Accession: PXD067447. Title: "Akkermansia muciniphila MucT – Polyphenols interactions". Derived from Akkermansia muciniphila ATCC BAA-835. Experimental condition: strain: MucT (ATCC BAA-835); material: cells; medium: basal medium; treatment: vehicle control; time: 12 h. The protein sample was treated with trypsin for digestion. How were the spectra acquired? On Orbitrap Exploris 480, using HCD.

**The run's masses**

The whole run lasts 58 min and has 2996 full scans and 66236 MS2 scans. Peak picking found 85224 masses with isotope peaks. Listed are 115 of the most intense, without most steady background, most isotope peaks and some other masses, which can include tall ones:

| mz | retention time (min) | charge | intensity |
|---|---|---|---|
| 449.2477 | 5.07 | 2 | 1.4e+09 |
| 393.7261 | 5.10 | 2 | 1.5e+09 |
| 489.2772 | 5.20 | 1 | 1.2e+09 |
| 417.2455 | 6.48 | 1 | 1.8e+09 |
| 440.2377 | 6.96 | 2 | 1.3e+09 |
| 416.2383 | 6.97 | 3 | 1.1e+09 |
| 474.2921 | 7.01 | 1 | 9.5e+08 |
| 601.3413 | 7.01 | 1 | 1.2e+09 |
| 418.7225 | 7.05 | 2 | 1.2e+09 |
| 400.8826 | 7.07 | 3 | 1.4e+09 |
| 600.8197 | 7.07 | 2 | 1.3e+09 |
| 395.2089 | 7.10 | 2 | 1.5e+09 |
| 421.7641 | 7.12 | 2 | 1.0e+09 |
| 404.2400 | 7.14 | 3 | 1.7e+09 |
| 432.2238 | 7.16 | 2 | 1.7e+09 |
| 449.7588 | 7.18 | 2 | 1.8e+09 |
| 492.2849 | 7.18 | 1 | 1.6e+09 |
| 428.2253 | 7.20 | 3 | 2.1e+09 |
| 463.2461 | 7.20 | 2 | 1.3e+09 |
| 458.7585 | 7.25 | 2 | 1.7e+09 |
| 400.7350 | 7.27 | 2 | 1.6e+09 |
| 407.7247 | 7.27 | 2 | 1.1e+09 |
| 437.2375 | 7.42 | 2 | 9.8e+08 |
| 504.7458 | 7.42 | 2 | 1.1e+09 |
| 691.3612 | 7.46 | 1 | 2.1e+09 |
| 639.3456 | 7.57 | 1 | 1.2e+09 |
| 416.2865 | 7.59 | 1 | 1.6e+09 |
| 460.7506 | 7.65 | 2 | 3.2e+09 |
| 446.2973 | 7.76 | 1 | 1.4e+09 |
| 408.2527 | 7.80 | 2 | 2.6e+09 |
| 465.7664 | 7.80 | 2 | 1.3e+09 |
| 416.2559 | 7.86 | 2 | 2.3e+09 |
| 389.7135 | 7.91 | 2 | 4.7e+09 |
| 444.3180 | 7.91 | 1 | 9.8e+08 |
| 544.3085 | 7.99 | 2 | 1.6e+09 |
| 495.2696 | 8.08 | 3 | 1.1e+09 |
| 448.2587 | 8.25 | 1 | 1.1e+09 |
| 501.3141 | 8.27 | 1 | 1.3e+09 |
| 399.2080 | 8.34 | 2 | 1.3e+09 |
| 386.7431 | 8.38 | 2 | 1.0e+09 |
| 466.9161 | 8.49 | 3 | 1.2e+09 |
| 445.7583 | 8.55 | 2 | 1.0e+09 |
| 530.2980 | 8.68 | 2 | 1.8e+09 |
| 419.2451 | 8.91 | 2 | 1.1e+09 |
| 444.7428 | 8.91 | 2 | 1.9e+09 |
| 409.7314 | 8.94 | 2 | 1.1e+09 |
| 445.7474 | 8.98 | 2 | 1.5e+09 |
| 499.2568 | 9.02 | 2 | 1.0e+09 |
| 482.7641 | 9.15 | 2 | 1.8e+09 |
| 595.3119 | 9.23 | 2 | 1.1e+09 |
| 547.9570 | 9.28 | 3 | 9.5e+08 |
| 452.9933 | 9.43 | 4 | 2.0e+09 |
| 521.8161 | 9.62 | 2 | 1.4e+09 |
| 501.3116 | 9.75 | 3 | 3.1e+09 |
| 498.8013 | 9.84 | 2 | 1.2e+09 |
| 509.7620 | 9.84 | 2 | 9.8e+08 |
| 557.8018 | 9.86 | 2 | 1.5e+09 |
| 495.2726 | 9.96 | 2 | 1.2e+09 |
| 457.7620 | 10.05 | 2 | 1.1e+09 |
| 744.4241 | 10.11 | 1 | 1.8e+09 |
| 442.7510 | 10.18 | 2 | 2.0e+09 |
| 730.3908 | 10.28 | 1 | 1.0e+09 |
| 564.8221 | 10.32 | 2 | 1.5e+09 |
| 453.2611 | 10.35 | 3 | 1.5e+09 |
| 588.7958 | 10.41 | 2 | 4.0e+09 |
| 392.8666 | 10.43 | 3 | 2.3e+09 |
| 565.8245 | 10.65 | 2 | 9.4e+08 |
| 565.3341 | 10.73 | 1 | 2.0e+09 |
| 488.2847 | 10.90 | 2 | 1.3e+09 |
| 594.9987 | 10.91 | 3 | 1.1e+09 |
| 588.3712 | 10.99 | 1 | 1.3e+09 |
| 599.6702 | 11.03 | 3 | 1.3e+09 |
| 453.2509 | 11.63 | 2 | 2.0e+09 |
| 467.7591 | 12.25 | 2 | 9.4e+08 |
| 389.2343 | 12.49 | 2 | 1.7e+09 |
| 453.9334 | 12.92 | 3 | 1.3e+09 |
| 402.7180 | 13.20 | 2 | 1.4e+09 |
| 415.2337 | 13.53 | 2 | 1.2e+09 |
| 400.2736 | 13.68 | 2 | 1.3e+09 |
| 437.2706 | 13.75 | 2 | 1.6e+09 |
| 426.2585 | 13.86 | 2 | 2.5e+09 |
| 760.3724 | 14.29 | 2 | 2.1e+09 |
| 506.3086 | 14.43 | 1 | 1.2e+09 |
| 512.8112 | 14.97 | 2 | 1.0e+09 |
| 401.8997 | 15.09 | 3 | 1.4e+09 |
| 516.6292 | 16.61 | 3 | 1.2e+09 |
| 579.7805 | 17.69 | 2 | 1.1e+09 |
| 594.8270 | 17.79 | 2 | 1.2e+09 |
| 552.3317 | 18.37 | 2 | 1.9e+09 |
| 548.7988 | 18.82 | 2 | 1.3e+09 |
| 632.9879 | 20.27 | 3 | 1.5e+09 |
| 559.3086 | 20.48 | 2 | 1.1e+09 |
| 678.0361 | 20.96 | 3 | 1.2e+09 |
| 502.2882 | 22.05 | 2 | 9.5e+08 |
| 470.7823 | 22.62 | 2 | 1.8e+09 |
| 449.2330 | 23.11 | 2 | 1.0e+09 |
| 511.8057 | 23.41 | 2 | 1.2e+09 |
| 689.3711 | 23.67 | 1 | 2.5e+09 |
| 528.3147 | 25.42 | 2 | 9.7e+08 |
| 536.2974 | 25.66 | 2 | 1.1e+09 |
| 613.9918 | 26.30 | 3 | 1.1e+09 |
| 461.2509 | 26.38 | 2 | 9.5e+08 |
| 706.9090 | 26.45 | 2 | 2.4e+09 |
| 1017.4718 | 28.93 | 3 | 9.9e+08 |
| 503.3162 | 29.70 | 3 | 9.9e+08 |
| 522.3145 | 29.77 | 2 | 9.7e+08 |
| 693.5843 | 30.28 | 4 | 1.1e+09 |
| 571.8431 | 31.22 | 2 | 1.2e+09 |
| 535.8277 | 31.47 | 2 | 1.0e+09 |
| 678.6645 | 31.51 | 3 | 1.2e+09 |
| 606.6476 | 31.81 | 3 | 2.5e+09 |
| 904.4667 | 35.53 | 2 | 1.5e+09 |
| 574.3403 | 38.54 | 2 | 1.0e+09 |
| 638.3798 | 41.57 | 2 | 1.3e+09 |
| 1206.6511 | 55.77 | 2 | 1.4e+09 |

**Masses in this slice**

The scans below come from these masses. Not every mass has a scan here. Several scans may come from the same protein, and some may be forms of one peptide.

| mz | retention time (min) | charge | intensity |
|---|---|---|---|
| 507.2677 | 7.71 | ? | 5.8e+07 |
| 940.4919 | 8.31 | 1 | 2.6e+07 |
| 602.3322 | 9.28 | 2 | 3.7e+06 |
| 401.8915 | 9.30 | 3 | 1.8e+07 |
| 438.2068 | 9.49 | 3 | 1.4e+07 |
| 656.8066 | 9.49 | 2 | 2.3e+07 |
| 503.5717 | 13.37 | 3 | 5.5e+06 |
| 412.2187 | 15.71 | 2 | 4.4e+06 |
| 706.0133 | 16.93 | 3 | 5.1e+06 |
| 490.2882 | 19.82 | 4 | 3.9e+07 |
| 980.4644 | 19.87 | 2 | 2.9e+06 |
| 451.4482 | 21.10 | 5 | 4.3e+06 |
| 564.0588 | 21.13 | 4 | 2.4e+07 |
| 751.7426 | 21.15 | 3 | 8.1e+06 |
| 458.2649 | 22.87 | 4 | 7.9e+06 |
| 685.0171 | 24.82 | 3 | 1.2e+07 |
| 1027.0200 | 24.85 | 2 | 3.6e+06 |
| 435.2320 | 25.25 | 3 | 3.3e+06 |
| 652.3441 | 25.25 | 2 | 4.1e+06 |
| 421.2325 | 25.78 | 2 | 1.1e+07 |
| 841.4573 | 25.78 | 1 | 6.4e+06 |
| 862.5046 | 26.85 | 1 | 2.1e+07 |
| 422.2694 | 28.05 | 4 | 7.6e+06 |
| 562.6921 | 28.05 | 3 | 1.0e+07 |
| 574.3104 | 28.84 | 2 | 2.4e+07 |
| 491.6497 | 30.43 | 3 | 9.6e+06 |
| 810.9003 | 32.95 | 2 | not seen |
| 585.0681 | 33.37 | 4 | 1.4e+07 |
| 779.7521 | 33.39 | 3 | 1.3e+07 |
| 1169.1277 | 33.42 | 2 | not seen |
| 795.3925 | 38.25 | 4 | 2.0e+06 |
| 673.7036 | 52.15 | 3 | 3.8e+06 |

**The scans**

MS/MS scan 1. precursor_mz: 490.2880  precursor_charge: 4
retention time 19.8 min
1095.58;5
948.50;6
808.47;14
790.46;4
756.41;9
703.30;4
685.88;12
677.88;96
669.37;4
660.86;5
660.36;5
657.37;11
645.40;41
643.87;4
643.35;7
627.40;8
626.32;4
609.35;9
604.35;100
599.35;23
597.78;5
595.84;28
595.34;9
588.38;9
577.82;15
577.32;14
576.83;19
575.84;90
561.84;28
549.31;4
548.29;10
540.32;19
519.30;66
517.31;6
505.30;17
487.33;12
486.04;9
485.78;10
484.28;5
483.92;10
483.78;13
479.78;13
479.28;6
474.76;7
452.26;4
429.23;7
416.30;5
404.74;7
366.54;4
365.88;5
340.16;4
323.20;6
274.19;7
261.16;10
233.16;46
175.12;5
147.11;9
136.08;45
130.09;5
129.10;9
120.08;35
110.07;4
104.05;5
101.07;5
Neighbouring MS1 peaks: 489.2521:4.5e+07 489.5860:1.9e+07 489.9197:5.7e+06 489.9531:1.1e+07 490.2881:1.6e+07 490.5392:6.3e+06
Proposed sequence: RIEARPTAAALYGTALRK
Certainty: 90%
Annotated peaks:
* 129.10 = y(1)-H2O
* 130.09 = y(1)-NH3
* 136.08 = imm Y
* 147.11 = y(1)
* 323.20 = y(6)++
* 404.74 = y(7)++
* 416.30 = y(3)
* 452.26 = b(4)-H2O
* 483.78 = b(9)++
* 485.78 = parent-H2O++++
* 486.04 = parent-NH3++++
* 487.33 = y(4)
* 519.30 = b(10)++
* 575.84 = b(11)++
* 588.38 = y(5)
* 609.35 = b(5)-NH3
* 627.40 = y(6)-H2O
* 645.40 = y(6)
* 657.37 = b(12)++
* 685.88 = b(13)++
* 790.46 = y(7)-H2O
* 808.47 = y(7)

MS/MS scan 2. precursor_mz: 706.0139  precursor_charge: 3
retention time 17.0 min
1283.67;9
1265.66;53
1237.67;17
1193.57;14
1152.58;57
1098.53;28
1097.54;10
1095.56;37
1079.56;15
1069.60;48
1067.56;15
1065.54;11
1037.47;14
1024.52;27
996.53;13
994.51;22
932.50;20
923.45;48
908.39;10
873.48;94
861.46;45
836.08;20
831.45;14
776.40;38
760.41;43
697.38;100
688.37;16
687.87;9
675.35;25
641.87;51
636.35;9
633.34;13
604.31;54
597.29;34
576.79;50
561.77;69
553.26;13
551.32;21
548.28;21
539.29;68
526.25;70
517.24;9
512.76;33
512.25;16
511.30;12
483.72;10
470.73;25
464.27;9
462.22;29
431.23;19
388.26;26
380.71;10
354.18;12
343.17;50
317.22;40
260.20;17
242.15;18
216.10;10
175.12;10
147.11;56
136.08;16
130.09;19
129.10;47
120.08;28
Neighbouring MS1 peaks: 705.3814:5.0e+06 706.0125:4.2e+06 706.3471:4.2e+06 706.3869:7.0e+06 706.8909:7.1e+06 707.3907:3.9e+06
Proposed sequence: RLGHNETDQAAFTAPMQTK
Certainty: 99%
Annotated peaks:
* 120.08 = imm F
* 129.10 = y(1)-H2O
* 130.09 = y(1)-NH3
* 147.11 = y(1)
* 354.18 = b(6)++
* 462.22 = b(8)++
* 464.27 = b(4)
* 517.24 = b(9)-H2O++
* 526.25 = b(9)++
* 553.26 = b(10)-NH3++
* 561.77 = b(10)++
* 597.29 = b(11)++
* 604.31 = y(5)
* 675.35 = y(6)
* 776.40 = y(7)
* 994.51 = y(9)
* 1065.54 = y(10)
* 1193.57 = b(11)
Probable second peptide in the scan: EGRPVPPQYAGLK (2+), giving y(2) 260.20, y(3) 317.22, b(3) 343.17, y(4) 388.26, b(5) 539.29, y(5) 551.32, b(6) 636.35, b(8) 861.46, y(8) 873.48, b(9) 1024.52, y(10) 1069.60, b(10) 1095.56, b(11) 1152.58, b(12) 1265.66

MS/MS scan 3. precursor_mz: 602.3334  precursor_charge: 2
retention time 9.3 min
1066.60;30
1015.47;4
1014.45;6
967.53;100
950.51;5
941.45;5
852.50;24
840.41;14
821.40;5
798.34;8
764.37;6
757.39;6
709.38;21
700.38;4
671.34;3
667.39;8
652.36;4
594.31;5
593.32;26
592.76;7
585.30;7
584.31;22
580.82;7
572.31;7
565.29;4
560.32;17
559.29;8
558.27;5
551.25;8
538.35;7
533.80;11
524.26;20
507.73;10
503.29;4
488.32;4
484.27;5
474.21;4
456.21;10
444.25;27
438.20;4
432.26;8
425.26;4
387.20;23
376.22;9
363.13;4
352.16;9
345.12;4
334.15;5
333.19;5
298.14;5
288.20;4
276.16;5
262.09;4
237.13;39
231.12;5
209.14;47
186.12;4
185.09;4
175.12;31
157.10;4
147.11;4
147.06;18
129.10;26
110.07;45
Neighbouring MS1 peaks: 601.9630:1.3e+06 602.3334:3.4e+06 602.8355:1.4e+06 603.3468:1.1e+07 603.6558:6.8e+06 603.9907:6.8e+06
Proposed sequence: HVDGKELHIR
Certainty: 99%
Annotated peaks:
* 110.07 = imm H
* 175.12 = y(1)
* 186.12 = GK internal
* 209.14 = a(2)
* 237.13 = b(2)
* 288.20 = y(2)
* 334.15 = b(3)-H2O
* 352.16 = b(3)
* 425.26 = y(3)
* 484.27 = y(8)++
* 533.80 = y(9)++
* 538.35 = y(4)
* 593.32 = parent-H2O++
* 667.39 = y(5)
* 852.50 = y(7)
* 950.51 = y(8)-NH3
* 967.53 = y(8)
* 1066.60 = y(9)

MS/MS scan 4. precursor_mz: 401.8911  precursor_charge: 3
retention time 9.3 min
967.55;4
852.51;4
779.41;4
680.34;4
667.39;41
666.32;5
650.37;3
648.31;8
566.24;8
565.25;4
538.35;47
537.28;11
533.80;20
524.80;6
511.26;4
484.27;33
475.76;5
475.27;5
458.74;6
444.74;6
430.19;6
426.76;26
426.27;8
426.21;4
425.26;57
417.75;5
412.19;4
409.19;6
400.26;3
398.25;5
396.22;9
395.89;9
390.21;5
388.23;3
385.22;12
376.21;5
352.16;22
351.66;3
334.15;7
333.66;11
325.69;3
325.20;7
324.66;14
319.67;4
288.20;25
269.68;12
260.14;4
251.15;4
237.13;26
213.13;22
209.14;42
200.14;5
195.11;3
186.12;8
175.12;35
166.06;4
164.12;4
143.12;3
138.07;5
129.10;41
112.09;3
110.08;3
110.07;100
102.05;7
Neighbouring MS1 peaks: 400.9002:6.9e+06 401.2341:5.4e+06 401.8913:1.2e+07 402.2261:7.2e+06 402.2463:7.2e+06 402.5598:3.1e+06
Same neutral mass as scan 3, at another charge and at about the same time. Recurring here: that scan's y(1), y(2), y(3), y(4), y(5), y(7), y(8)++ and y(9)++.
Proposed sequence: HVDGKELHIR
Certainty: 99%
Annotated peaks:
* 102.05 = imm E
* 110.07 = imm H
* 112.09 = imm R-NH3
* 175.12 = y(1)
* 186.12 = GK internal
* 209.14 = a(2)
* 213.13 = y(3)++
* 237.13 = b(2)
* 260.14 = b(5)-H2O++
* 269.68 = y(4)++
* 288.20 = y(2)
* 324.66 = b(6)-H2O++
* 325.20 = y(5)-H2O++
* 333.66 = b(6)++
* 334.15 = b(3)-H2O
* 352.16 = b(3)
* 390.21 = b(7)++
* 395.89 = parent-H2O+++
* 396.22 = parent-NH3+++
* 398.25 = y(6)++
* 409.19 = b(4)
* 417.75 = y(7)-H2O++
* 425.26 = y(3)
* 426.76 = y(7)++
* 430.19 = DGKE internal
* 458.74 = b(8)++
* 475.27 = y(8)-H2O++
* 475.76 = y(8)-NH3++
* 484.27 = y(8)++
* 524.80 = y(9)-H2O++
* 533.80 = y(9)++
* 537.28 = b(5)
* 538.35 = y(4)
* 648.31 = b(6)-H2O
* 650.37 = y(5)-NH3
* 666.32 = b(6)
* 667.39 = y(5)
* 779.41 = b(7)
* 852.51 = y(7)

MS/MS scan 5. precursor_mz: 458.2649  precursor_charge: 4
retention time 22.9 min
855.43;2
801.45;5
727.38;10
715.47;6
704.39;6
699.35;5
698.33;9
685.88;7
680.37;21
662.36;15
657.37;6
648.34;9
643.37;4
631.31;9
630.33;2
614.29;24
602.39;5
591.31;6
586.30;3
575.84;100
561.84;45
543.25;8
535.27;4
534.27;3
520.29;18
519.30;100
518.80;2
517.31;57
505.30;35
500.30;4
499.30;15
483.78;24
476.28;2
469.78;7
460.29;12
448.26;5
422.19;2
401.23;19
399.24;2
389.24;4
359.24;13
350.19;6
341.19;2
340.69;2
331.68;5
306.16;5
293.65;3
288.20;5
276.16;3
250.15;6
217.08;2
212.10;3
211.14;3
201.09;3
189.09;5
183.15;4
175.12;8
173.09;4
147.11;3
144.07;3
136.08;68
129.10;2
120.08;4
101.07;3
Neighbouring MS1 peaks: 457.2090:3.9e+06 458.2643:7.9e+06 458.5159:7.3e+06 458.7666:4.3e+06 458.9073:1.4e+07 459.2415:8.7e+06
Against scan 1, this peptide measures about 128.09 Da lighter. Shared peaks include that scan's b(9)++, b(10)++, b(11)++, b(12)++ and b(13)++. Shifted by that mass: that scan's y(3) to 288.20 (y(2) here), y(4) to 359.24 (y(3) here), y(5) to 460.29 (y(4) here), y(6) to 517.31 (y(5) here), y(7) to 680.37 (y(6) here).
Proposed sequence: RIEARPTAAALYGTALR
Certainty: 99%
Annotated peaks:
* 136.08 = imm Y
* 173.09 = TA internal
* 175.12 = y(1)
* 201.09 = EA internal
* 250.15 = y(5)-H2O++
* 288.20 = y(2)
* 331.68 = y(6)-H2O++
* 340.69 = y(6)++
* 359.24 = y(3)
* 399.24 = b(3)
* 448.26 = b(8)++
* 460.29 = y(4)
* 483.78 = b(9)++
* 499.30 = y(5)-H2O
* 517.31 = y(5)
* 519.30 = b(10)++
* 575.84 = b(11)++
* 657.37 = b(12)++
* 662.36 = y(6)-H2O
* 680.37 = y(6)
* 685.88 = b(13)++
Probable second peptide in the scan: AGREEALQMLEK (3+), giving y(1) 147.11, y(2) 276.16, y(3) 389.24, b(5) 543.25, b(6) 614.29, y(5) 648.34, b(7) 727.38, b(8) 855.43

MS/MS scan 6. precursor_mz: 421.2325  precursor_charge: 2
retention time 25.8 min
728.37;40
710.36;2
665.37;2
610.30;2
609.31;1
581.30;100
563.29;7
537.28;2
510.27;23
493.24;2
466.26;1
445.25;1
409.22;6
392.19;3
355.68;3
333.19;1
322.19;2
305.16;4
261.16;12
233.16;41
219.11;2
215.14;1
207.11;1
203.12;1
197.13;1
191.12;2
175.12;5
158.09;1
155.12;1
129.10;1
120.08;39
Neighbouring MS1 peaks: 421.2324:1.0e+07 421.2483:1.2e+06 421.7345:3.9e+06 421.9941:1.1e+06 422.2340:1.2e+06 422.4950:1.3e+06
Proposed sequence: LFATSFR
Certainty: 99%
Annotated peaks:
* 120.08 = imm F
* 158.09 = y(1)-NH3
* 175.12 = y(1)
* 191.12 = FA-CO internal
* 219.11 = FA internal
* 233.16 = a(2)
* 261.16 = b(2)
* 305.16 = y(2)-NH3
* 322.19 = y(2)
* 355.68 = y(6)-H2O++
* 392.19 = y(3)-NH3
* 409.22 = y(3)
* 493.24 = y(4)-NH3
* 510.27 = y(4)
* 563.29 = y(5)-H2O
* 581.30 = y(5)
* 710.36 = y(6)-H2O
* 728.37 = y(6)

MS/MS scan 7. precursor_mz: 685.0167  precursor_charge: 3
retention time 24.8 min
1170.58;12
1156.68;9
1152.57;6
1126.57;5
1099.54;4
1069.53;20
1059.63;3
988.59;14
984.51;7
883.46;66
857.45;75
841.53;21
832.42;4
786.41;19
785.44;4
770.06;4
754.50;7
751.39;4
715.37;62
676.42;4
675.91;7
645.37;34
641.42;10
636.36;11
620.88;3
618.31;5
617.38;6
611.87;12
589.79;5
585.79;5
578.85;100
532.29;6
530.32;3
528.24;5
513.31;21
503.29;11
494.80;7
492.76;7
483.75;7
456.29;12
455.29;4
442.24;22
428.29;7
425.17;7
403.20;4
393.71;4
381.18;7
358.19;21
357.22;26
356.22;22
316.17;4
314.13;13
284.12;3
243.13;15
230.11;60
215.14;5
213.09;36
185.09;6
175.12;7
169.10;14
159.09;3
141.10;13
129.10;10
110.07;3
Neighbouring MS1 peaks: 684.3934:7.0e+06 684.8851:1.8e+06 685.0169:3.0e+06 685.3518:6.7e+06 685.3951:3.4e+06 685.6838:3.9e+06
Proposed sequence: FREVLPDPDTPAPDQVTR
Certainty: 99%
Annotated peaks:
* 141.10 = PA-CO internal
* 169.10 = PA internal
* 175.12 = y(1)
* 185.09 = PD-CO internal
* 213.09 = PD internal
* 284.12 = APD internal
* 314.13 = PDT internal
* 357.22 = y(3)-H2O
* 358.19 = y(6)++
* 381.18 = PAPD internal
* 393.71 = y(7)++
* 425.17 = PDPD internal
* 442.24 = y(8)++
* 483.75 = y(9)-H2O++
* 492.76 = y(9)++
* 503.29 = y(4)
* 532.29 = b(4)
* 585.79 = b(10)++
* 589.79 = y(11)-H2O++
* 617.38 = a(5)
* 645.37 = b(5)
* 715.37 = y(6)
* 786.41 = y(7)
* 857.45 = b(7)
* 883.46 = y(8)
* 984.51 = y(9)
* 1069.53 = b(9)
* 1099.54 = y(10)
* 1152.57 = b(10)-H2O
* 1170.58 = b(10)

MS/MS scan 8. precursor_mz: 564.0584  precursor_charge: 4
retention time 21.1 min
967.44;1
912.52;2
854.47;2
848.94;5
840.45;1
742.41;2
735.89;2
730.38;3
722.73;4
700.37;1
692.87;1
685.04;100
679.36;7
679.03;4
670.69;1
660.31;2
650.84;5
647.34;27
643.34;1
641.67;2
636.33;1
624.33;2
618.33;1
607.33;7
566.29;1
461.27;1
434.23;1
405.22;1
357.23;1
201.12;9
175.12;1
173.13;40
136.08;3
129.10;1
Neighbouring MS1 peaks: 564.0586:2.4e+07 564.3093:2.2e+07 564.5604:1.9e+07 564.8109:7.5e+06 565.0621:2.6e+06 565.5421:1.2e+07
Proposed sequence: SLLSRPEAVSPHREFLASTR
Certainty: 99%
Annotated peaks:
* 173.13 = a(2)
* 175.12 = y(1)
* 201.12 = b(2)
* 357.23 = LSR internal
* 405.22 = y(10)+++
* 434.23 = y(4)
* 566.29 = y(15)+++
* 607.33 = y(10)++
* 618.33 = y(16)+++
* 647.34 = y(17)+++
* 650.84 = y(11)++
* 685.04 = y(18)+++
* 700.37 = y(12)++
* 722.73 = y(19)+++
* 735.89 = y(13)++
* 848.94 = y(15)++
* 854.47 = b(8)

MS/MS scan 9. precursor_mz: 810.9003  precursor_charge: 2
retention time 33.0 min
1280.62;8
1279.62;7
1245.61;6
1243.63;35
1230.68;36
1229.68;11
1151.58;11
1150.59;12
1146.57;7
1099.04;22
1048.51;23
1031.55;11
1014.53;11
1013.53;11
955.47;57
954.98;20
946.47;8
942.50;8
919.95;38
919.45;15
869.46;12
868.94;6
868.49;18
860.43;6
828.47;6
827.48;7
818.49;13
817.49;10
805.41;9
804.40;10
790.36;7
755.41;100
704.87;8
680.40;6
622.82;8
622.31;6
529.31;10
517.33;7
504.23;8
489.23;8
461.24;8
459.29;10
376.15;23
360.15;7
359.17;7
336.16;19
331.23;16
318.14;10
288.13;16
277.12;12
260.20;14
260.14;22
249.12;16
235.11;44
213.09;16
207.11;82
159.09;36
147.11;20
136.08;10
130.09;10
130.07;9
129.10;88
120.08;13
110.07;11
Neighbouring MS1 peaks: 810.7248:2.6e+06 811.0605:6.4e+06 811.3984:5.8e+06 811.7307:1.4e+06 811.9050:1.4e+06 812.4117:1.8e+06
Proposed sequence: EFTPDYLPESPIGR
Certainty: 99%
Annotated peaks:
* 120.08 = imm F
* 136.08 = imm Y
* 249.12 = a(2)
* 277.12 = b(2)
* 360.15 = b(3)-H2O
* 376.15 = PDY internal
* 489.23 = PDYL internal
* 529.31 = y(5)
* 755.41 = y(7)
* 868.49 = y(8)
* 1013.53 = y(9)-H2O
* 1014.53 = y(9)-NH3
* 1031.55 = y(9)
* 1146.57 = y(10)
* 1243.63 = y(11)
Probable second peptide in the scan: SFTWATEAEKEHADFYSVALK (3+), giving y(1) 147.11, b(2) 235.11, y(2) 260.20, y(3) 331.23, b(3) 336.16, y(5) 517.33, y(8) 942.50, y(10) 1150.59

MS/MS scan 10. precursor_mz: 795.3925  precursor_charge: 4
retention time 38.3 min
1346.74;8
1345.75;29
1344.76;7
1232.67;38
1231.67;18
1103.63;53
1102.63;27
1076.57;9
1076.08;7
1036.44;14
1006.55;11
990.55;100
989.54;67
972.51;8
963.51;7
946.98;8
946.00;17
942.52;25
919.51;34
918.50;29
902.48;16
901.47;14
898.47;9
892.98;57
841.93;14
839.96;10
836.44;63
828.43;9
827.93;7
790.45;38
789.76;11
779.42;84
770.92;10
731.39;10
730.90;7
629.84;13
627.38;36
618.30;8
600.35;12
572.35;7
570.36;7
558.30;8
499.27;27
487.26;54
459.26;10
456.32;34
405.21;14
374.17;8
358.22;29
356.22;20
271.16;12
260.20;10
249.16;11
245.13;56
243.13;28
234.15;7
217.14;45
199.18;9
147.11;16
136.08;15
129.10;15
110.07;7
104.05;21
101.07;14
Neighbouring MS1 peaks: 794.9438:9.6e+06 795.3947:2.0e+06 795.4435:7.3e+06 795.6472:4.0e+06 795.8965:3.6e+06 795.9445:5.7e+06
Proposed sequence: YLQLCADDNMQVINPTTPAQYFHALRR
Certainty: 90%
Annotated peaks:
* 101.07 = imm Q
* 104.05 = imm M
* 110.07 = imm H
* 136.08 = imm Y
* 249.16 = a(2)
* 405.21 = b(3)
* 629.84 = y(10)++
* 779.42 = y(13)++
* 827.93 = y(14)-NH3++
* 828.43 = y(14)-NH3++ iso1
* 836.44 = y(14)++
* 892.98 = y(15)++
* 942.52 = y(16)++
* 1006.55 = y(17)++
* 1036.44 = b(9)
Probable second peptide in the scan: MLLEIAQYGNPVLK (2+), giving y(1) 147.11, b(2) 245.13, y(2) 260.20, b(3) 358.22, y(4) 456.32, b(4) 487.26, y(5) 570.36, b(5) 600.35, y(6) 627.38, y(7) 790.45, y(8) 918.50, y(9) 989.54, y(10) 1102.63, y(11) 1231.67, y(12) 1344.76

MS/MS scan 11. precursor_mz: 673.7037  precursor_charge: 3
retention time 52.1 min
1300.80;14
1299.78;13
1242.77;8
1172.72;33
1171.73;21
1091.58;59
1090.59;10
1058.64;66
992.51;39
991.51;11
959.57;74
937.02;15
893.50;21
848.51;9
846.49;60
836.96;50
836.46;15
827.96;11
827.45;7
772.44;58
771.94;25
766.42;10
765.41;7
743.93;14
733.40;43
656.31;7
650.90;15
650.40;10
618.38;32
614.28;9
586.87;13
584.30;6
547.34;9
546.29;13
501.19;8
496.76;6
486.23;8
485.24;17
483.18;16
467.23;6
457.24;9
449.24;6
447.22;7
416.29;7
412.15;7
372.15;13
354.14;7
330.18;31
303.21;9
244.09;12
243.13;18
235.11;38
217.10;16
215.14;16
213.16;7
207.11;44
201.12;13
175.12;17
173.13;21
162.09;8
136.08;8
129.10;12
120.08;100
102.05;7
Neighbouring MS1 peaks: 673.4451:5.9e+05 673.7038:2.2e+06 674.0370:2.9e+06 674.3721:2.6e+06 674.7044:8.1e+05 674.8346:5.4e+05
Proposed sequence: FSLEGGEGAIVLLDAMIKR
Certainty: 99%
Annotated peaks:
* 102.05 = imm E
* 120.08 = imm F
* 173.13 = SL-CO internal
* 175.12 = y(1)
* 201.12 = SL internal
* 207.11 = a(2)
* 213.16 = IV internal
* 215.14 = LE-CO internal
* 217.10 = b(2)-H2O
* 235.11 = b(2)
* 243.13 = LE internal
* 244.09 = EGG internal
* 303.21 = y(2)
* 330.18 = b(3)-H2O
* 416.29 = y(3)
* 547.34 = y(4)
* 618.38 = y(5)
* 650.40 = y(12)++
* 733.40 = y(6)
* 771.94 = y(15)++
* 827.45 = y(16)-H2O++
* 836.46 = y(16)++
* 846.49 = y(7)
* 959.57 = y(8)
* 1058.64 = y(9)
* 1171.73 = y(10)
* 1242.77 = y(11)
* 1299.78 = y(12)
* 1300.80 = y(12) iso1

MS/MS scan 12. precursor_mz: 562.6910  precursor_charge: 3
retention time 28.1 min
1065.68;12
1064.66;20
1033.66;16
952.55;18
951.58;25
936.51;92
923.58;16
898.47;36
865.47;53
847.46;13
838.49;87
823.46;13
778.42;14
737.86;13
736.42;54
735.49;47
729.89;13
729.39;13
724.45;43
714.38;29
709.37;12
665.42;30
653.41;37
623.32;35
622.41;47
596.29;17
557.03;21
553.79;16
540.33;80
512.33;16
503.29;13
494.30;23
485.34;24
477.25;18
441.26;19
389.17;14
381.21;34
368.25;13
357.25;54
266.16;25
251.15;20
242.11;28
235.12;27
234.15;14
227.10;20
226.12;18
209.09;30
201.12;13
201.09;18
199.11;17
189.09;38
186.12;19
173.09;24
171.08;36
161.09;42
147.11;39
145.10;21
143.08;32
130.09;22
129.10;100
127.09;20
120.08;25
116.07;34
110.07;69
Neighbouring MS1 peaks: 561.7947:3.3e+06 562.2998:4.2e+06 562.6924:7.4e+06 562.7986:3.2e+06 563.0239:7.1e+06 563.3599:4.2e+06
Proposed sequence: GRLNVLANILHKPLK
Certainty: 99%
Annotated peaks:
* 110.07 = imm H
* 129.10 = y(1)-H2O
* 130.09 = y(1)-NH3
* 147.11 = y(1)
* 357.25 = y(3)
* 368.25 = y(6)++
* 441.26 = b(4)
* 485.34 = y(4)
* 512.33 = a(5)
* 540.33 = b(5)
* 622.41 = y(5)
* 653.41 = b(6)
* 724.45 = b(7)
* 735.49 = y(6)
* 838.49 = b(8)
* 923.58 = a(9)
* 951.58 = b(9)
* 1033.66 = y(9)
* 1064.66 = b(10)
Probable second peptide in the scan: STAEIEIFSK (2+), giving b(2) 189.09, y(2) 234.15, y(3) 381.21, b(4) 389.17, y(4) 494.30, y(7) 865.47, y(8) 936.51

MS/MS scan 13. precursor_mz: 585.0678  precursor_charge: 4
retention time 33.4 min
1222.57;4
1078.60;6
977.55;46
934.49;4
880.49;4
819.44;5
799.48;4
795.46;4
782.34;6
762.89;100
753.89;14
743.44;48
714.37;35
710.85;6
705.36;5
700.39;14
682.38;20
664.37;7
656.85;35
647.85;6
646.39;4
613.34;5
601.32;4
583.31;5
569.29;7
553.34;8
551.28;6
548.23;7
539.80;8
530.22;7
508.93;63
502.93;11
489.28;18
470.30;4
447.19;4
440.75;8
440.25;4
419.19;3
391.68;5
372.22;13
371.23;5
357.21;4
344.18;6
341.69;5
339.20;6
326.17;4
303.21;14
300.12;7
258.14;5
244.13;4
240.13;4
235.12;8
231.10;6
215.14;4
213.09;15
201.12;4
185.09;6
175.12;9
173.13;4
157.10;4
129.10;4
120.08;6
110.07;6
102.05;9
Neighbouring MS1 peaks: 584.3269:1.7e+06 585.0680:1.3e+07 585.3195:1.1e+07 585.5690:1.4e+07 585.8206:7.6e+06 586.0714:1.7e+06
Proposed sequence: VGSILTELPDSFTPHPTLEKR
Certainty: 99%
Annotated peaks:
* 102.05 = imm E
* 110.07 = imm H
* 120.08 = imm F
* 129.10 = a(2)
* 157.10 = b(2)
* 173.13 = SI-CO internal
* 175.12 = y(1)
* 185.09 = PD-CO internal
* 201.12 = SI internal
* 213.09 = PD internal
* 215.14 = LT internal
* 231.10 = TE internal
* 235.12 = PH internal
* 240.13 = EK-H2O internal
* 244.13 = b(3)
* 258.14 = EK internal
* 300.12 = PDS internal
* 303.21 = y(2)
* 326.17 = LPD internal
* 339.20 = b(4)-H2O
* 344.18 = LTE internal
* 357.21 = b(4)
* 371.23 = LEK internal
* 372.22 = y(6)++
* 440.75 = y(7)++
* 447.19 = PDSF internal
* 470.30 = b(5)
* 489.28 = y(8)++
* 508.93 = y(13)+++
* 539.80 = y(9)++
* 548.23 = PDSFT internal
* 553.34 = b(6)-H2O
* 613.34 = y(10)++
* 646.39 = y(5)
* 647.85 = y(11)-H2O++
* 656.85 = y(11)++
* 682.38 = b(7)-H2O
* 700.39 = b(7)
* 705.36 = y(12)-H2O++
* 714.37 = y(12)++
* 743.44 = y(6)
* 753.89 = y(13)-H2O++
* 762.89 = y(13)++
* 795.46 = b(8)-H2O
* 819.44 = y(14)++
* 880.49 = y(7)
* 934.49 = y(16)++
* 977.55 = y(8)
* 1078.60 = y(9)

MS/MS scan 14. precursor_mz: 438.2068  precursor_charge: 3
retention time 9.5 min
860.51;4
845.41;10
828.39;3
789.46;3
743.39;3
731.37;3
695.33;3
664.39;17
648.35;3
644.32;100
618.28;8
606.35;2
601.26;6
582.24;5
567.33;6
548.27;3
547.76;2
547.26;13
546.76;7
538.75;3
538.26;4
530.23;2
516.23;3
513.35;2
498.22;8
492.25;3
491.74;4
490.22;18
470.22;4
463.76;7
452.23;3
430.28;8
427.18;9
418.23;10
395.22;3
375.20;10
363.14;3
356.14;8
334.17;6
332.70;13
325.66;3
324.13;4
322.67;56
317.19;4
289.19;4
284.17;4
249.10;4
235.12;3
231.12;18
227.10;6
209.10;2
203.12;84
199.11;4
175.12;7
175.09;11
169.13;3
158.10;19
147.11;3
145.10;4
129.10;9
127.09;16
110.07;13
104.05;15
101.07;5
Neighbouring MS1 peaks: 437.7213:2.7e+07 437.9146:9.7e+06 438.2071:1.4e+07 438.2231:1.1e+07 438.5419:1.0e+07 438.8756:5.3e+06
Proposed sequence: AMQHNLQDAER
Certainty: 99%
Annotated peaks:
* 101.07 = imm Q
* 104.05 = imm M
* 110.07 = imm H
* 175.09 = a(2)
* 175.12 = y(1)
* 375.20 = y(3)
* 490.22 = y(4)
* 491.74 = y(8)++
* 546.76 = y(9)-H2O++
* 582.24 = b(5)
* 601.26 = y(5)-NH3
* 618.28 = y(5)
* 695.33 = b(6)
* 731.37 = y(6)
* 828.39 = y(7)-NH3
* 845.41 = y(7)
Probable second peptide in the scan: KHADPVPHLAAR (3+), giving y(3) 317.19, y(4) 430.28, b(4) 452.23, y(5) 567.33, b(6) 648.35, y(6) 664.39, y(8) 860.51

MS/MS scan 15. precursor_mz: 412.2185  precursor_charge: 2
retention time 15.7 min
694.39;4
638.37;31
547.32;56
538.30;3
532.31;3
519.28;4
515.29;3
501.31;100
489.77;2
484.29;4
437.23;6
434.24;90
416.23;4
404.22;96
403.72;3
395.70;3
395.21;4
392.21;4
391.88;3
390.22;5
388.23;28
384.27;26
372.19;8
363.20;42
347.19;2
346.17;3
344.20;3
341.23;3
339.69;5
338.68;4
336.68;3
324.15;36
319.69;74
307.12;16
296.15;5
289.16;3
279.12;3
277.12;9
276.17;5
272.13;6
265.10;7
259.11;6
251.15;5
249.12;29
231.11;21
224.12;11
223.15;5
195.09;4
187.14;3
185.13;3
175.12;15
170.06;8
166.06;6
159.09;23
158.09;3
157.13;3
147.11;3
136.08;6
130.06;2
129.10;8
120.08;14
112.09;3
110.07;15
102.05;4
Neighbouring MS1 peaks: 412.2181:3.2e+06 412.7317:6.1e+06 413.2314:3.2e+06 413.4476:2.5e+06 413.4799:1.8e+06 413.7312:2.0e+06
Proposed sequence: EFLASTR
Certainty: 99%
Annotated peaks:
* 102.05 = a(1)
* 112.09 = imm R-NH3
* 120.08 = imm F
* 158.09 = y(1)-NH3
* 175.12 = y(1)
* 249.12 = a(2)
* 259.11 = b(2)-H2O
* 276.17 = y(2)
* 277.12 = b(2)
* 346.17 = y(3)-NH3
* 363.20 = y(3)
* 372.19 = b(3)-H2O
* 416.23 = y(4)-H2O
* 434.24 = y(4)
* 547.32 = y(5)
* 694.39 = y(6)

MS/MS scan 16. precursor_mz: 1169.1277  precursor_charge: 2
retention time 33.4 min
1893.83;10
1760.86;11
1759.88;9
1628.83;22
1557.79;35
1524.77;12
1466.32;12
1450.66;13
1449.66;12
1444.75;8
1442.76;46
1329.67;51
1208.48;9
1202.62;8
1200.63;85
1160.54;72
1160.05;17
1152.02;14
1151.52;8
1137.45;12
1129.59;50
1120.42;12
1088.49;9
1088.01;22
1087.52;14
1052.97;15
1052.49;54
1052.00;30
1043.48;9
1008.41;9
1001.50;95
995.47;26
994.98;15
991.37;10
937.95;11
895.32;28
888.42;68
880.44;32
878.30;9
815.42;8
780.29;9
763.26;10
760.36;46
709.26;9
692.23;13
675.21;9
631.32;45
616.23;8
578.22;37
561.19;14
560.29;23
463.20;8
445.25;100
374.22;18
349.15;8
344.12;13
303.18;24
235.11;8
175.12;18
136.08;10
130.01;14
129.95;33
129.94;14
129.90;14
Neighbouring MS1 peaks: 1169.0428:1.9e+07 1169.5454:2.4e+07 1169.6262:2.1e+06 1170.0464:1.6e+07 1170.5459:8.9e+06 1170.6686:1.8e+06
Proposed sequence: VGSILTELPDSFTPHPTLEKR
Certainty: 60%
Lower-ranked matches: anything else, 40%
Annotated peaks:
* 175.12 = y(1)
* 1524.77 = y(13)
Probable second peptide in the scan: YANNDMADLEAKLQEADAAGAR (2+), giving b(2) 235.11, y(3) 303.18, b(3) 349.15, y(4) 374.22, y(5) 445.25, b(4) 463.20, b(5) 578.22, y(7) 631.32, b(6) 709.26, y(8) 760.36, y(9) 888.42, b(8) 895.32, y(10) 1001.50, b(9) 1008.41, y(11) 1129.59, b(10) 1137.45, y(12) 1200.63, b(11) 1208.48, y(13) 1329.67, y(14) 1442.76, b(13) 1449.66, y(15) 1557.79, y(16) 1628.83

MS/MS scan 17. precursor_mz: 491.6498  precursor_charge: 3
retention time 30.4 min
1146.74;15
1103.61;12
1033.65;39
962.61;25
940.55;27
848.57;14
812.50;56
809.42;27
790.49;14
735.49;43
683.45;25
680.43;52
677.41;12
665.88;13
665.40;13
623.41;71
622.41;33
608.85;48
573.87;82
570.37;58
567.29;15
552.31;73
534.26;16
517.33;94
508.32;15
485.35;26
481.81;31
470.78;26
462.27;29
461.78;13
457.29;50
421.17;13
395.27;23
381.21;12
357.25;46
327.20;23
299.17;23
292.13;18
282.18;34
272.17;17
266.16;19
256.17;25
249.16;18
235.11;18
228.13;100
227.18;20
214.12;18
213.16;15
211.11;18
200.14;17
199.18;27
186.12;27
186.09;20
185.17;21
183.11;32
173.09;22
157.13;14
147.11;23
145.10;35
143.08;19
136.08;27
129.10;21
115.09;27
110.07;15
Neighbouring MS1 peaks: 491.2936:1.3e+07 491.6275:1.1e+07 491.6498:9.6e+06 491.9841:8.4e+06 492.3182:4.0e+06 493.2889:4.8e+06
Relative to scan 12, this peptide measures about 213.12 Da lighter. Shared peaks include that scan's y(1), y(3), y(4), y(5), y(6) and y(9). Moved by the same mass: scan 12's b(4) to 228.13 (b(2) here), b(5) to 327.20 (b(3) here).
Proposed sequence: LNVLANILHKPLK
Certainty: 99%
Annotated peaks:
* 110.07 = imm H
* 129.10 = y(1)-H2O
* 147.11 = y(1)
* 185.17 = VL-CO internal
* 186.09 = AN internal
* 186.12 = NV-CO internal
* 199.18 = IL-CO internal
* 200.14 = a(2)
* 211.11 = b(2)-NH3
* 213.16 = VL internal
* 214.12 = NV internal
* 227.18 = IL internal
* 228.13 = b(2)
* 266.16 = HK internal
* 299.17 = LAN internal
* 327.20 = b(3)
* 357.25 = y(3)
* 481.81 = y(8)++
* 485.35 = y(4)
* 517.33 = y(9)++
* 573.87 = y(10)++
* 622.41 = y(5)
* 623.41 = y(11)++
* 680.43 = y(12)++
* 735.49 = y(6)
* 848.57 = y(7)
* 962.61 = y(8)
* 1033.65 = y(9)
* 1146.74 = y(10)
Probable second peptide in the scan: AAILYQEILGKPR (3+), giving b(2) 143.08, b(3) 256.17, y(2) 272.17, y(4) 457.29, y(5) 570.37, y(6) 683.45, y(7) 812.50, y(8) 940.55

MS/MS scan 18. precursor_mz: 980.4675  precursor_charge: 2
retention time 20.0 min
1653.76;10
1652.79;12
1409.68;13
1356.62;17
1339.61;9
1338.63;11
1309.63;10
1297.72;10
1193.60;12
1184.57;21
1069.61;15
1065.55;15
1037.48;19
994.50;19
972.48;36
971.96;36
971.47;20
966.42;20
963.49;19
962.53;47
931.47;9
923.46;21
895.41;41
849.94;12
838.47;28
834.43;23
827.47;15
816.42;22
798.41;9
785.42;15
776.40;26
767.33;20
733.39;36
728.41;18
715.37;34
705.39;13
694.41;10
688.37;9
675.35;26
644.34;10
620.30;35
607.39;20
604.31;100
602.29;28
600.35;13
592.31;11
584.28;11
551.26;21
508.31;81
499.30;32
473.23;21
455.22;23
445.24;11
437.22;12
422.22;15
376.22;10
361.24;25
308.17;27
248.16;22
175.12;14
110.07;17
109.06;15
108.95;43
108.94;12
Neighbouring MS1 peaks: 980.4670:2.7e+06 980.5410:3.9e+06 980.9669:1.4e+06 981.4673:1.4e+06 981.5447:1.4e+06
Against scan 2, the neutral mass is about 156.10 Da lighter. Recurring here: that scan's y(5), y(6), y(7), y(9) and y(10). Shifted by that mass: that scan's b(4) to 308.17 (b(3) here), b(11) to 1037.48 (b(10) here).
Proposed sequence: LGHNETDQAAFTAPMQTK
Certainty: 99%
Annotated peaks:
* 110.07 = imm H
* 248.16 = y(2)
* 308.17 = b(3)
* 376.22 = y(3)
* 422.22 = b(4)
* 551.26 = b(5)
* 604.31 = y(5)
* 675.35 = y(6)
* 767.33 = b(7)
* 776.40 = y(7)
* 895.41 = y(16)++
* 923.46 = y(8)
* 966.42 = b(9)
* 971.47 = parent-H2O++
* 971.96 = parent-NH3++
* 994.50 = y(9)
* 1037.48 = b(10)
* 1065.55 = y(10)
* 1193.60 = y(11)
* 1339.61 = b(13)-NH3
* 1356.62 = b(13)
* 1409.68 = y(13)

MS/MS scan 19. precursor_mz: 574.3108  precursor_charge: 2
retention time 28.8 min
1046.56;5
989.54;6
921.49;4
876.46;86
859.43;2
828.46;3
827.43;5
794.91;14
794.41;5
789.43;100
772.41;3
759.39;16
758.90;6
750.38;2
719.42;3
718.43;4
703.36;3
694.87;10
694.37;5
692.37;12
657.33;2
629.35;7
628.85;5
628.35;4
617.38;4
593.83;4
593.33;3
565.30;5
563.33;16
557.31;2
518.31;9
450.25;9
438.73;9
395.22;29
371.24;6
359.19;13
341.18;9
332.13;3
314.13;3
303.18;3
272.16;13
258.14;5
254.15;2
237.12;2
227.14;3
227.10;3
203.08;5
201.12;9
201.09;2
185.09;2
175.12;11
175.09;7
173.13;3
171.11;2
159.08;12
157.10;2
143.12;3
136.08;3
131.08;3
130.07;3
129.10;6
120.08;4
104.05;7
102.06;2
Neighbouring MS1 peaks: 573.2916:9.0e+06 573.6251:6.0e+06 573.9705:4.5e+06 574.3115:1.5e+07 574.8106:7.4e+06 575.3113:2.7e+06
Proposed sequence: TGISPELFQR
Certainty: 99%
Annotated peaks:
* 102.06 = imm E
* 120.08 = imm F
* 131.08 = a(2)
* 143.12 = GI-CO internal
* 157.10 = SP-CO internal
* 159.08 = b(2)
* 171.11 = GI internal
* 173.13 = IS-CO internal
* 175.12 = y(1)
* 185.09 = SP internal
* 201.12 = IS internal
* 227.10 = PE internal
* 254.15 = b(3)-H2O
* 258.14 = GIS internal
* 272.16 = b(3)
* 303.18 = y(2)
* 314.13 = SPE internal
* 341.18 = b(4)-H2O
* 359.19 = b(4)
* 395.22 = y(6)++
* 438.73 = y(7)++
* 450.25 = y(3)
* 563.33 = y(4)
* 565.30 = parent-H2O++
* 692.37 = y(5)
* 789.43 = y(6)
* 827.43 = b(8)-H2O
* 859.43 = y(7)-NH3
* 876.46 = y(7)
* 989.54 = y(8)
* 1046.56 = y(9)

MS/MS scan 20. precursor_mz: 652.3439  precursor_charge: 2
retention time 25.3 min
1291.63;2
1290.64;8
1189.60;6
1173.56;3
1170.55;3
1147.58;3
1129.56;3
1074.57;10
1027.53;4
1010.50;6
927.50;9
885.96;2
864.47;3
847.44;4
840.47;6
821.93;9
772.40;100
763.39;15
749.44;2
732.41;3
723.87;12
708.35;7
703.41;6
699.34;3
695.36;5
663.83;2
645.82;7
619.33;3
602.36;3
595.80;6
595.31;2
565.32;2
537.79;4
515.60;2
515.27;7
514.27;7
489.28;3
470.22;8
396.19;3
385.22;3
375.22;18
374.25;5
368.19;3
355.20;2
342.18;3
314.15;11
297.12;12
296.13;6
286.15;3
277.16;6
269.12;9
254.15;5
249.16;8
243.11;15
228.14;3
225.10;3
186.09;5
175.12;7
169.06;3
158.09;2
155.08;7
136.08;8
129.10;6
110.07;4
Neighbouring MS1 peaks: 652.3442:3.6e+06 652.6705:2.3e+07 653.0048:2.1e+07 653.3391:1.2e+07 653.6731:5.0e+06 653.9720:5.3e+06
Proposed sequence: IYYDLAAYRR
Certainty: 99%
Annotated peaks:
* 136.08 = imm Y
* 158.09 = y(1)-NH3
* 175.12 = y(1)
* 249.16 = a(2)
* 277.16 = b(2)
* 375.22 = y(6)++
* 514.27 = y(8)++
* 565.32 = y(4)
* 595.80 = y(9)++
* 619.33 = y(5)-NH3
* 732.41 = y(6)-NH3
* 749.44 = y(6)
* 847.44 = y(7)-NH3
* 864.47 = y(7)
* 1010.50 = y(8)-NH3
* 1027.53 = y(8)
* 1129.56 = b(9)
* 1173.56 = y(9)-NH3
Probable second peptide in the scan: ANGAVPGVTDFSHTLDRAK (3+), giving b(2) 186.09, b(3) 243.11, b(4) 314.15, y(3) 374.25, y(4) 489.28, y(5) 602.36, y(6) 703.41, y(7) 840.47, y(8) 927.50, y(9) 1074.57, y(10) 1189.60, y(11) 1290.64

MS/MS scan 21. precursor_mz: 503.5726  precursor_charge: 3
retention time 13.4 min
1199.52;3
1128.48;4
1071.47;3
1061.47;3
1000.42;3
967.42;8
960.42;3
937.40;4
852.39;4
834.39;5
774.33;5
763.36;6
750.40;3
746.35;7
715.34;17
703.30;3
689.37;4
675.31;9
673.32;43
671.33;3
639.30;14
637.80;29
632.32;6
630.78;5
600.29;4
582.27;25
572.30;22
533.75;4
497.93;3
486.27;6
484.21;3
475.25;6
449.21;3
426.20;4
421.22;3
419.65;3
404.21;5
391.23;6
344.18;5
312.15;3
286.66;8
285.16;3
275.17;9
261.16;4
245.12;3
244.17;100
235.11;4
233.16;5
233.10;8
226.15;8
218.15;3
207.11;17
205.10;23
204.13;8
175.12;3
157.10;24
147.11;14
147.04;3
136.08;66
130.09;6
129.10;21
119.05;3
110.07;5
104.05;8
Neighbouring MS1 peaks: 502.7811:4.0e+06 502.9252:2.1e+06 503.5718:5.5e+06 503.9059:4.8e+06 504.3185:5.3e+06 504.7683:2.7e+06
Proposed sequence: YAGRPSMACPAEGAK
Certainty: 99%
Annotated peaks:
* 104.05 = imm M
* 129.10 = y(1)-H2O
* 130.09 = y(1)-NH3
* 136.08 = imm Y
* 147.11 = y(1)
* 207.11 = a(2)
* 218.15 = y(2)
* 235.11 = b(2)
* 275.17 = y(3)
* 285.16 = AGR internal
* 286.66 = y(6)++
* 404.21 = y(4)
* 426.20 = PAEGA internal
* 449.21 = y(14)+++
* 475.25 = y(5)
* 572.30 = y(6)
* 600.29 = y(12)-H2O++
* 632.32 = b(6)
* 637.80 = y(13)++
* 673.32 = y(14)++
* 675.31 = y(7)
* 746.35 = y(8)
* 763.36 = b(7)
* 834.39 = b(8)
* 937.40 = b(9)
* 1061.47 = y(11)

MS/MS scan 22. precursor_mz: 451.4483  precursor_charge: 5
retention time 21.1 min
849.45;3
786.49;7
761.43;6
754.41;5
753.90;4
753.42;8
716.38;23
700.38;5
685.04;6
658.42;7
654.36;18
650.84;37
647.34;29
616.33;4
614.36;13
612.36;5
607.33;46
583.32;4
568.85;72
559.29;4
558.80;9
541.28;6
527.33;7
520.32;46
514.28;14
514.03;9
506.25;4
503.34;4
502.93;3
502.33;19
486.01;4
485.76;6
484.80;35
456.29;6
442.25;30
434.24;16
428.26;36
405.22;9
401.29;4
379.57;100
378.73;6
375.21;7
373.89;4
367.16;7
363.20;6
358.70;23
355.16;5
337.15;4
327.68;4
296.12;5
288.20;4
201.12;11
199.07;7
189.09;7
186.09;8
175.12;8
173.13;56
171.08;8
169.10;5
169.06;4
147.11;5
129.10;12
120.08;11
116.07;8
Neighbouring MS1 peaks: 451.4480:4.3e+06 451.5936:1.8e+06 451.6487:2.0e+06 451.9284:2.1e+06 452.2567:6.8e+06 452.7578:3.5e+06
The same neutral mass as scan 8, at another charge and at about the same time. Recurring here: that scan's y(1), y(4), y(10)++, y(10)+++, y(11)++, y(12)++, y(17)+++ and y(18)+++.
Proposed sequence: SLLSRPEAVSPHREFLASTR
Certainty: 90%
Annotated peaks:
* 120.08 = imm F
* 173.13 = a(2)
* 175.12 = y(1)
* 201.12 = b(2)
* 363.20 = y(3)
* 405.22 = y(10)+++
* 434.24 = y(4)
* 558.80 = y(9)++
* 607.33 = y(10)++
* 647.34 = y(17)+++
* 650.84 = y(11)++
* 685.04 = y(18)+++
* 700.38 = y(12)++
Probable second peptide in the scan: AAFSAIAPR (2+), giving y(4) 456.29, y(5) 527.33, y(6) 614.36, y(7) 761.43

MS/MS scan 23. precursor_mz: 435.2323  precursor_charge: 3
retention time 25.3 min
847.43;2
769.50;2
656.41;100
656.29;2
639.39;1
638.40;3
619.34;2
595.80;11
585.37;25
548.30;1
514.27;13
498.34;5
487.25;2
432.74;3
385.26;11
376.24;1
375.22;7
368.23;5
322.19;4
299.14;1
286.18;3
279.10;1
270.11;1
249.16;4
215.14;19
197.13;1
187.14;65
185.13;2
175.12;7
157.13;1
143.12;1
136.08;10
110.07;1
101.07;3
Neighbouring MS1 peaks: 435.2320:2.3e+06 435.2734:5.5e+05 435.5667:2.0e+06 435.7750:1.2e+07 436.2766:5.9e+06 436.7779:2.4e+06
The same neutral mass as scan 20, in a different charge state and at about the same time. Recurring here: that scan's y(1), y(6)++, y(8)++ and y(9)++.
Proposed sequence: IYYDLAAYRR
Certainty: 99%
Annotated peaks:
* 136.08 = imm Y
* 175.12 = y(1)
* 249.16 = a(2)
* 375.22 = y(6)++
* 432.74 = y(7)++
* 514.27 = y(8)++
* 548.30 = y(4)-NH3
* 595.80 = y(9)++
* 619.34 = y(5)-NH3
Probable second peptide in the scan: TLASLPLR (2+), giving b(2) 215.14, b(3) 286.18, y(3) 385.26, y(4) 498.34, y(5) 585.37, y(6) 656.41, y(7) 769.50

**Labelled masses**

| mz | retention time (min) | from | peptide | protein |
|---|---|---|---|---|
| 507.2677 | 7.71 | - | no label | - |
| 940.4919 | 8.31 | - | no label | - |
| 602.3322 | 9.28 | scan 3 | HVDGKELHIR | oxoglutarate dehydrogenase (succinyl-transferring) (B2UM67) |
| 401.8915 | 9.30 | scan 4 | HVDGKELHIR | oxoglutarate dehydrogenase (succinyl-transferring) (B2UM67) |
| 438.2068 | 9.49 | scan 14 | AMQHNLQDAER | oxoglutarate dehydrogenase (succinyl-transferring) (B2UM67) |
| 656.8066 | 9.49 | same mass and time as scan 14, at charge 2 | AMQHNLQDAER | oxoglutarate dehydrogenase (succinyl-transferring) (B2UM67) |
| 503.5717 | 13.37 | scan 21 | YAGRPSMACPAEGAK | oxoglutarate dehydrogenase (succinyl-transferring) (B2UM67) |
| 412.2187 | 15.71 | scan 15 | EFLASTR | oxoglutarate dehydrogenase (succinyl-transferring) (B2UM67) |
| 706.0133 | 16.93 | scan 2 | RLGHNETDQAAFTAPMQTK | oxoglutarate dehydrogenase (succinyl-transferring) (B2UM67) |
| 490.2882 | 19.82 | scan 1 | RIEARPTAAALYGTALRK | oxoglutarate dehydrogenase (succinyl-transferring) (B2UM67) |
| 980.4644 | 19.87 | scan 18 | LGHNETDQAAFTAPMQTK | oxoglutarate dehydrogenase (succinyl-transferring) (B2UM67) |
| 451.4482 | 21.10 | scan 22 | SLLSRPEAVSPHREFLASTR | oxoglutarate dehydrogenase (succinyl-transferring) (B2UM67) |
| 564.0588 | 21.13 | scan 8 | SLLSRPEAVSPHREFLASTR | oxoglutarate dehydrogenase (succinyl-transferring) (B2UM67) |
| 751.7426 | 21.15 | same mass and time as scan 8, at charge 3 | SLLSRPEAVSPHREFLASTR | oxoglutarate dehydrogenase (succinyl-transferring) (B2UM67) |
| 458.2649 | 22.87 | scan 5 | RIEARPTAAALYGTALR | oxoglutarate dehydrogenase (succinyl-transferring) (B2UM67) |
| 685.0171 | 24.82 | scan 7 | FREVLPDPDTPAPDQVTR | oxoglutarate dehydrogenase (succinyl-transferring) (B2UM67) |
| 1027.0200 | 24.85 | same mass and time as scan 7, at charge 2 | FREVLPDPDTPAPDQVTR | oxoglutarate dehydrogenase (succinyl-transferring) (B2UM67) |
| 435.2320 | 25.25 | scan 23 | IYYDLAAYRR | oxoglutarate dehydrogenase (succinyl-transferring) (B2UM67) |
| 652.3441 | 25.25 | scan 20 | IYYDLAAYRR | oxoglutarate dehydrogenase (succinyl-transferring) (B2UM67) |
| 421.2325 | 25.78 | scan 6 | LFATSFR | oxoglutarate dehydrogenase (succinyl-transferring) (B2UM67) |
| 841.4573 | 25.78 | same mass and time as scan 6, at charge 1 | LFATSFR | oxoglutarate dehydrogenase (succinyl-transferring) (B2UM67) |
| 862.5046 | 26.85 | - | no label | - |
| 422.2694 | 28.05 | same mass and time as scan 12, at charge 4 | GRLNVLANILHKPLK | oxoglutarate dehydrogenase (succinyl-transferring) (B2UM67) |
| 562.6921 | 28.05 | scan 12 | GRLNVLANILHKPLK | oxoglutarate dehydrogenase (succinyl-transferring) (B2UM67) |
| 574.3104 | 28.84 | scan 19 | TGISPELFQR | oxoglutarate dehydrogenase (succinyl-transferring) (B2UM67) |
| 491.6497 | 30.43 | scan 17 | LNVLANILHKPLK | oxoglutarate dehydrogenase (succinyl-transferring) (B2UM67) |
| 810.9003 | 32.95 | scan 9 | EFTPDYLPESPIGR | oxoglutarate dehydrogenase (succinyl-transferring) (B2UM67) |
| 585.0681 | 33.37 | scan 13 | VGSILTELPDSFTPHPTLEKR | oxoglutarate dehydrogenase (succinyl-transferring) (B2UM67) |
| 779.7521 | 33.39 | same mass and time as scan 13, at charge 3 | VGSILTELPDSFTPHPTLEKR | oxoglutarate dehydrogenase (succinyl-transferring) (B2UM67) |
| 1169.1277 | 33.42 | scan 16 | VGSILTELPDSFTPHPTLEKR (uncertain) | oxoglutarate dehydrogenase (succinyl-transferring) (B2UM67), if the peptide is right |
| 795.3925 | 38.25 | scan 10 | YLQLCADDNMQVINPTTPAQYFHALRR | oxoglutarate dehydrogenase (succinyl-transferring) (B2UM67) |
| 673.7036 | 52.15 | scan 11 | FSLEGGEGAIVLLDAMIKR | oxoglutarate dehydrogenase (succinyl-transferring) (B2UM67) |

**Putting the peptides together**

- Scans 1, 2, 3, 4, 5, 6, 7, 8, 9, 10, 11, 12, 13, 14, 15, 17, 18, 19, 20, 21, 22 and 23: 19 peptides of oxoglutarate dehydrogenase (succinyl-transferring) (Amuc_1693, B2UM67). These scans cover residues 210-228, 245-259, 264-277, 291-300, 321-331, 441-477, 532-562, 723-749, 766-803, 811-820 and 879-900 of its 921 residues. Scan 16 may belong here too.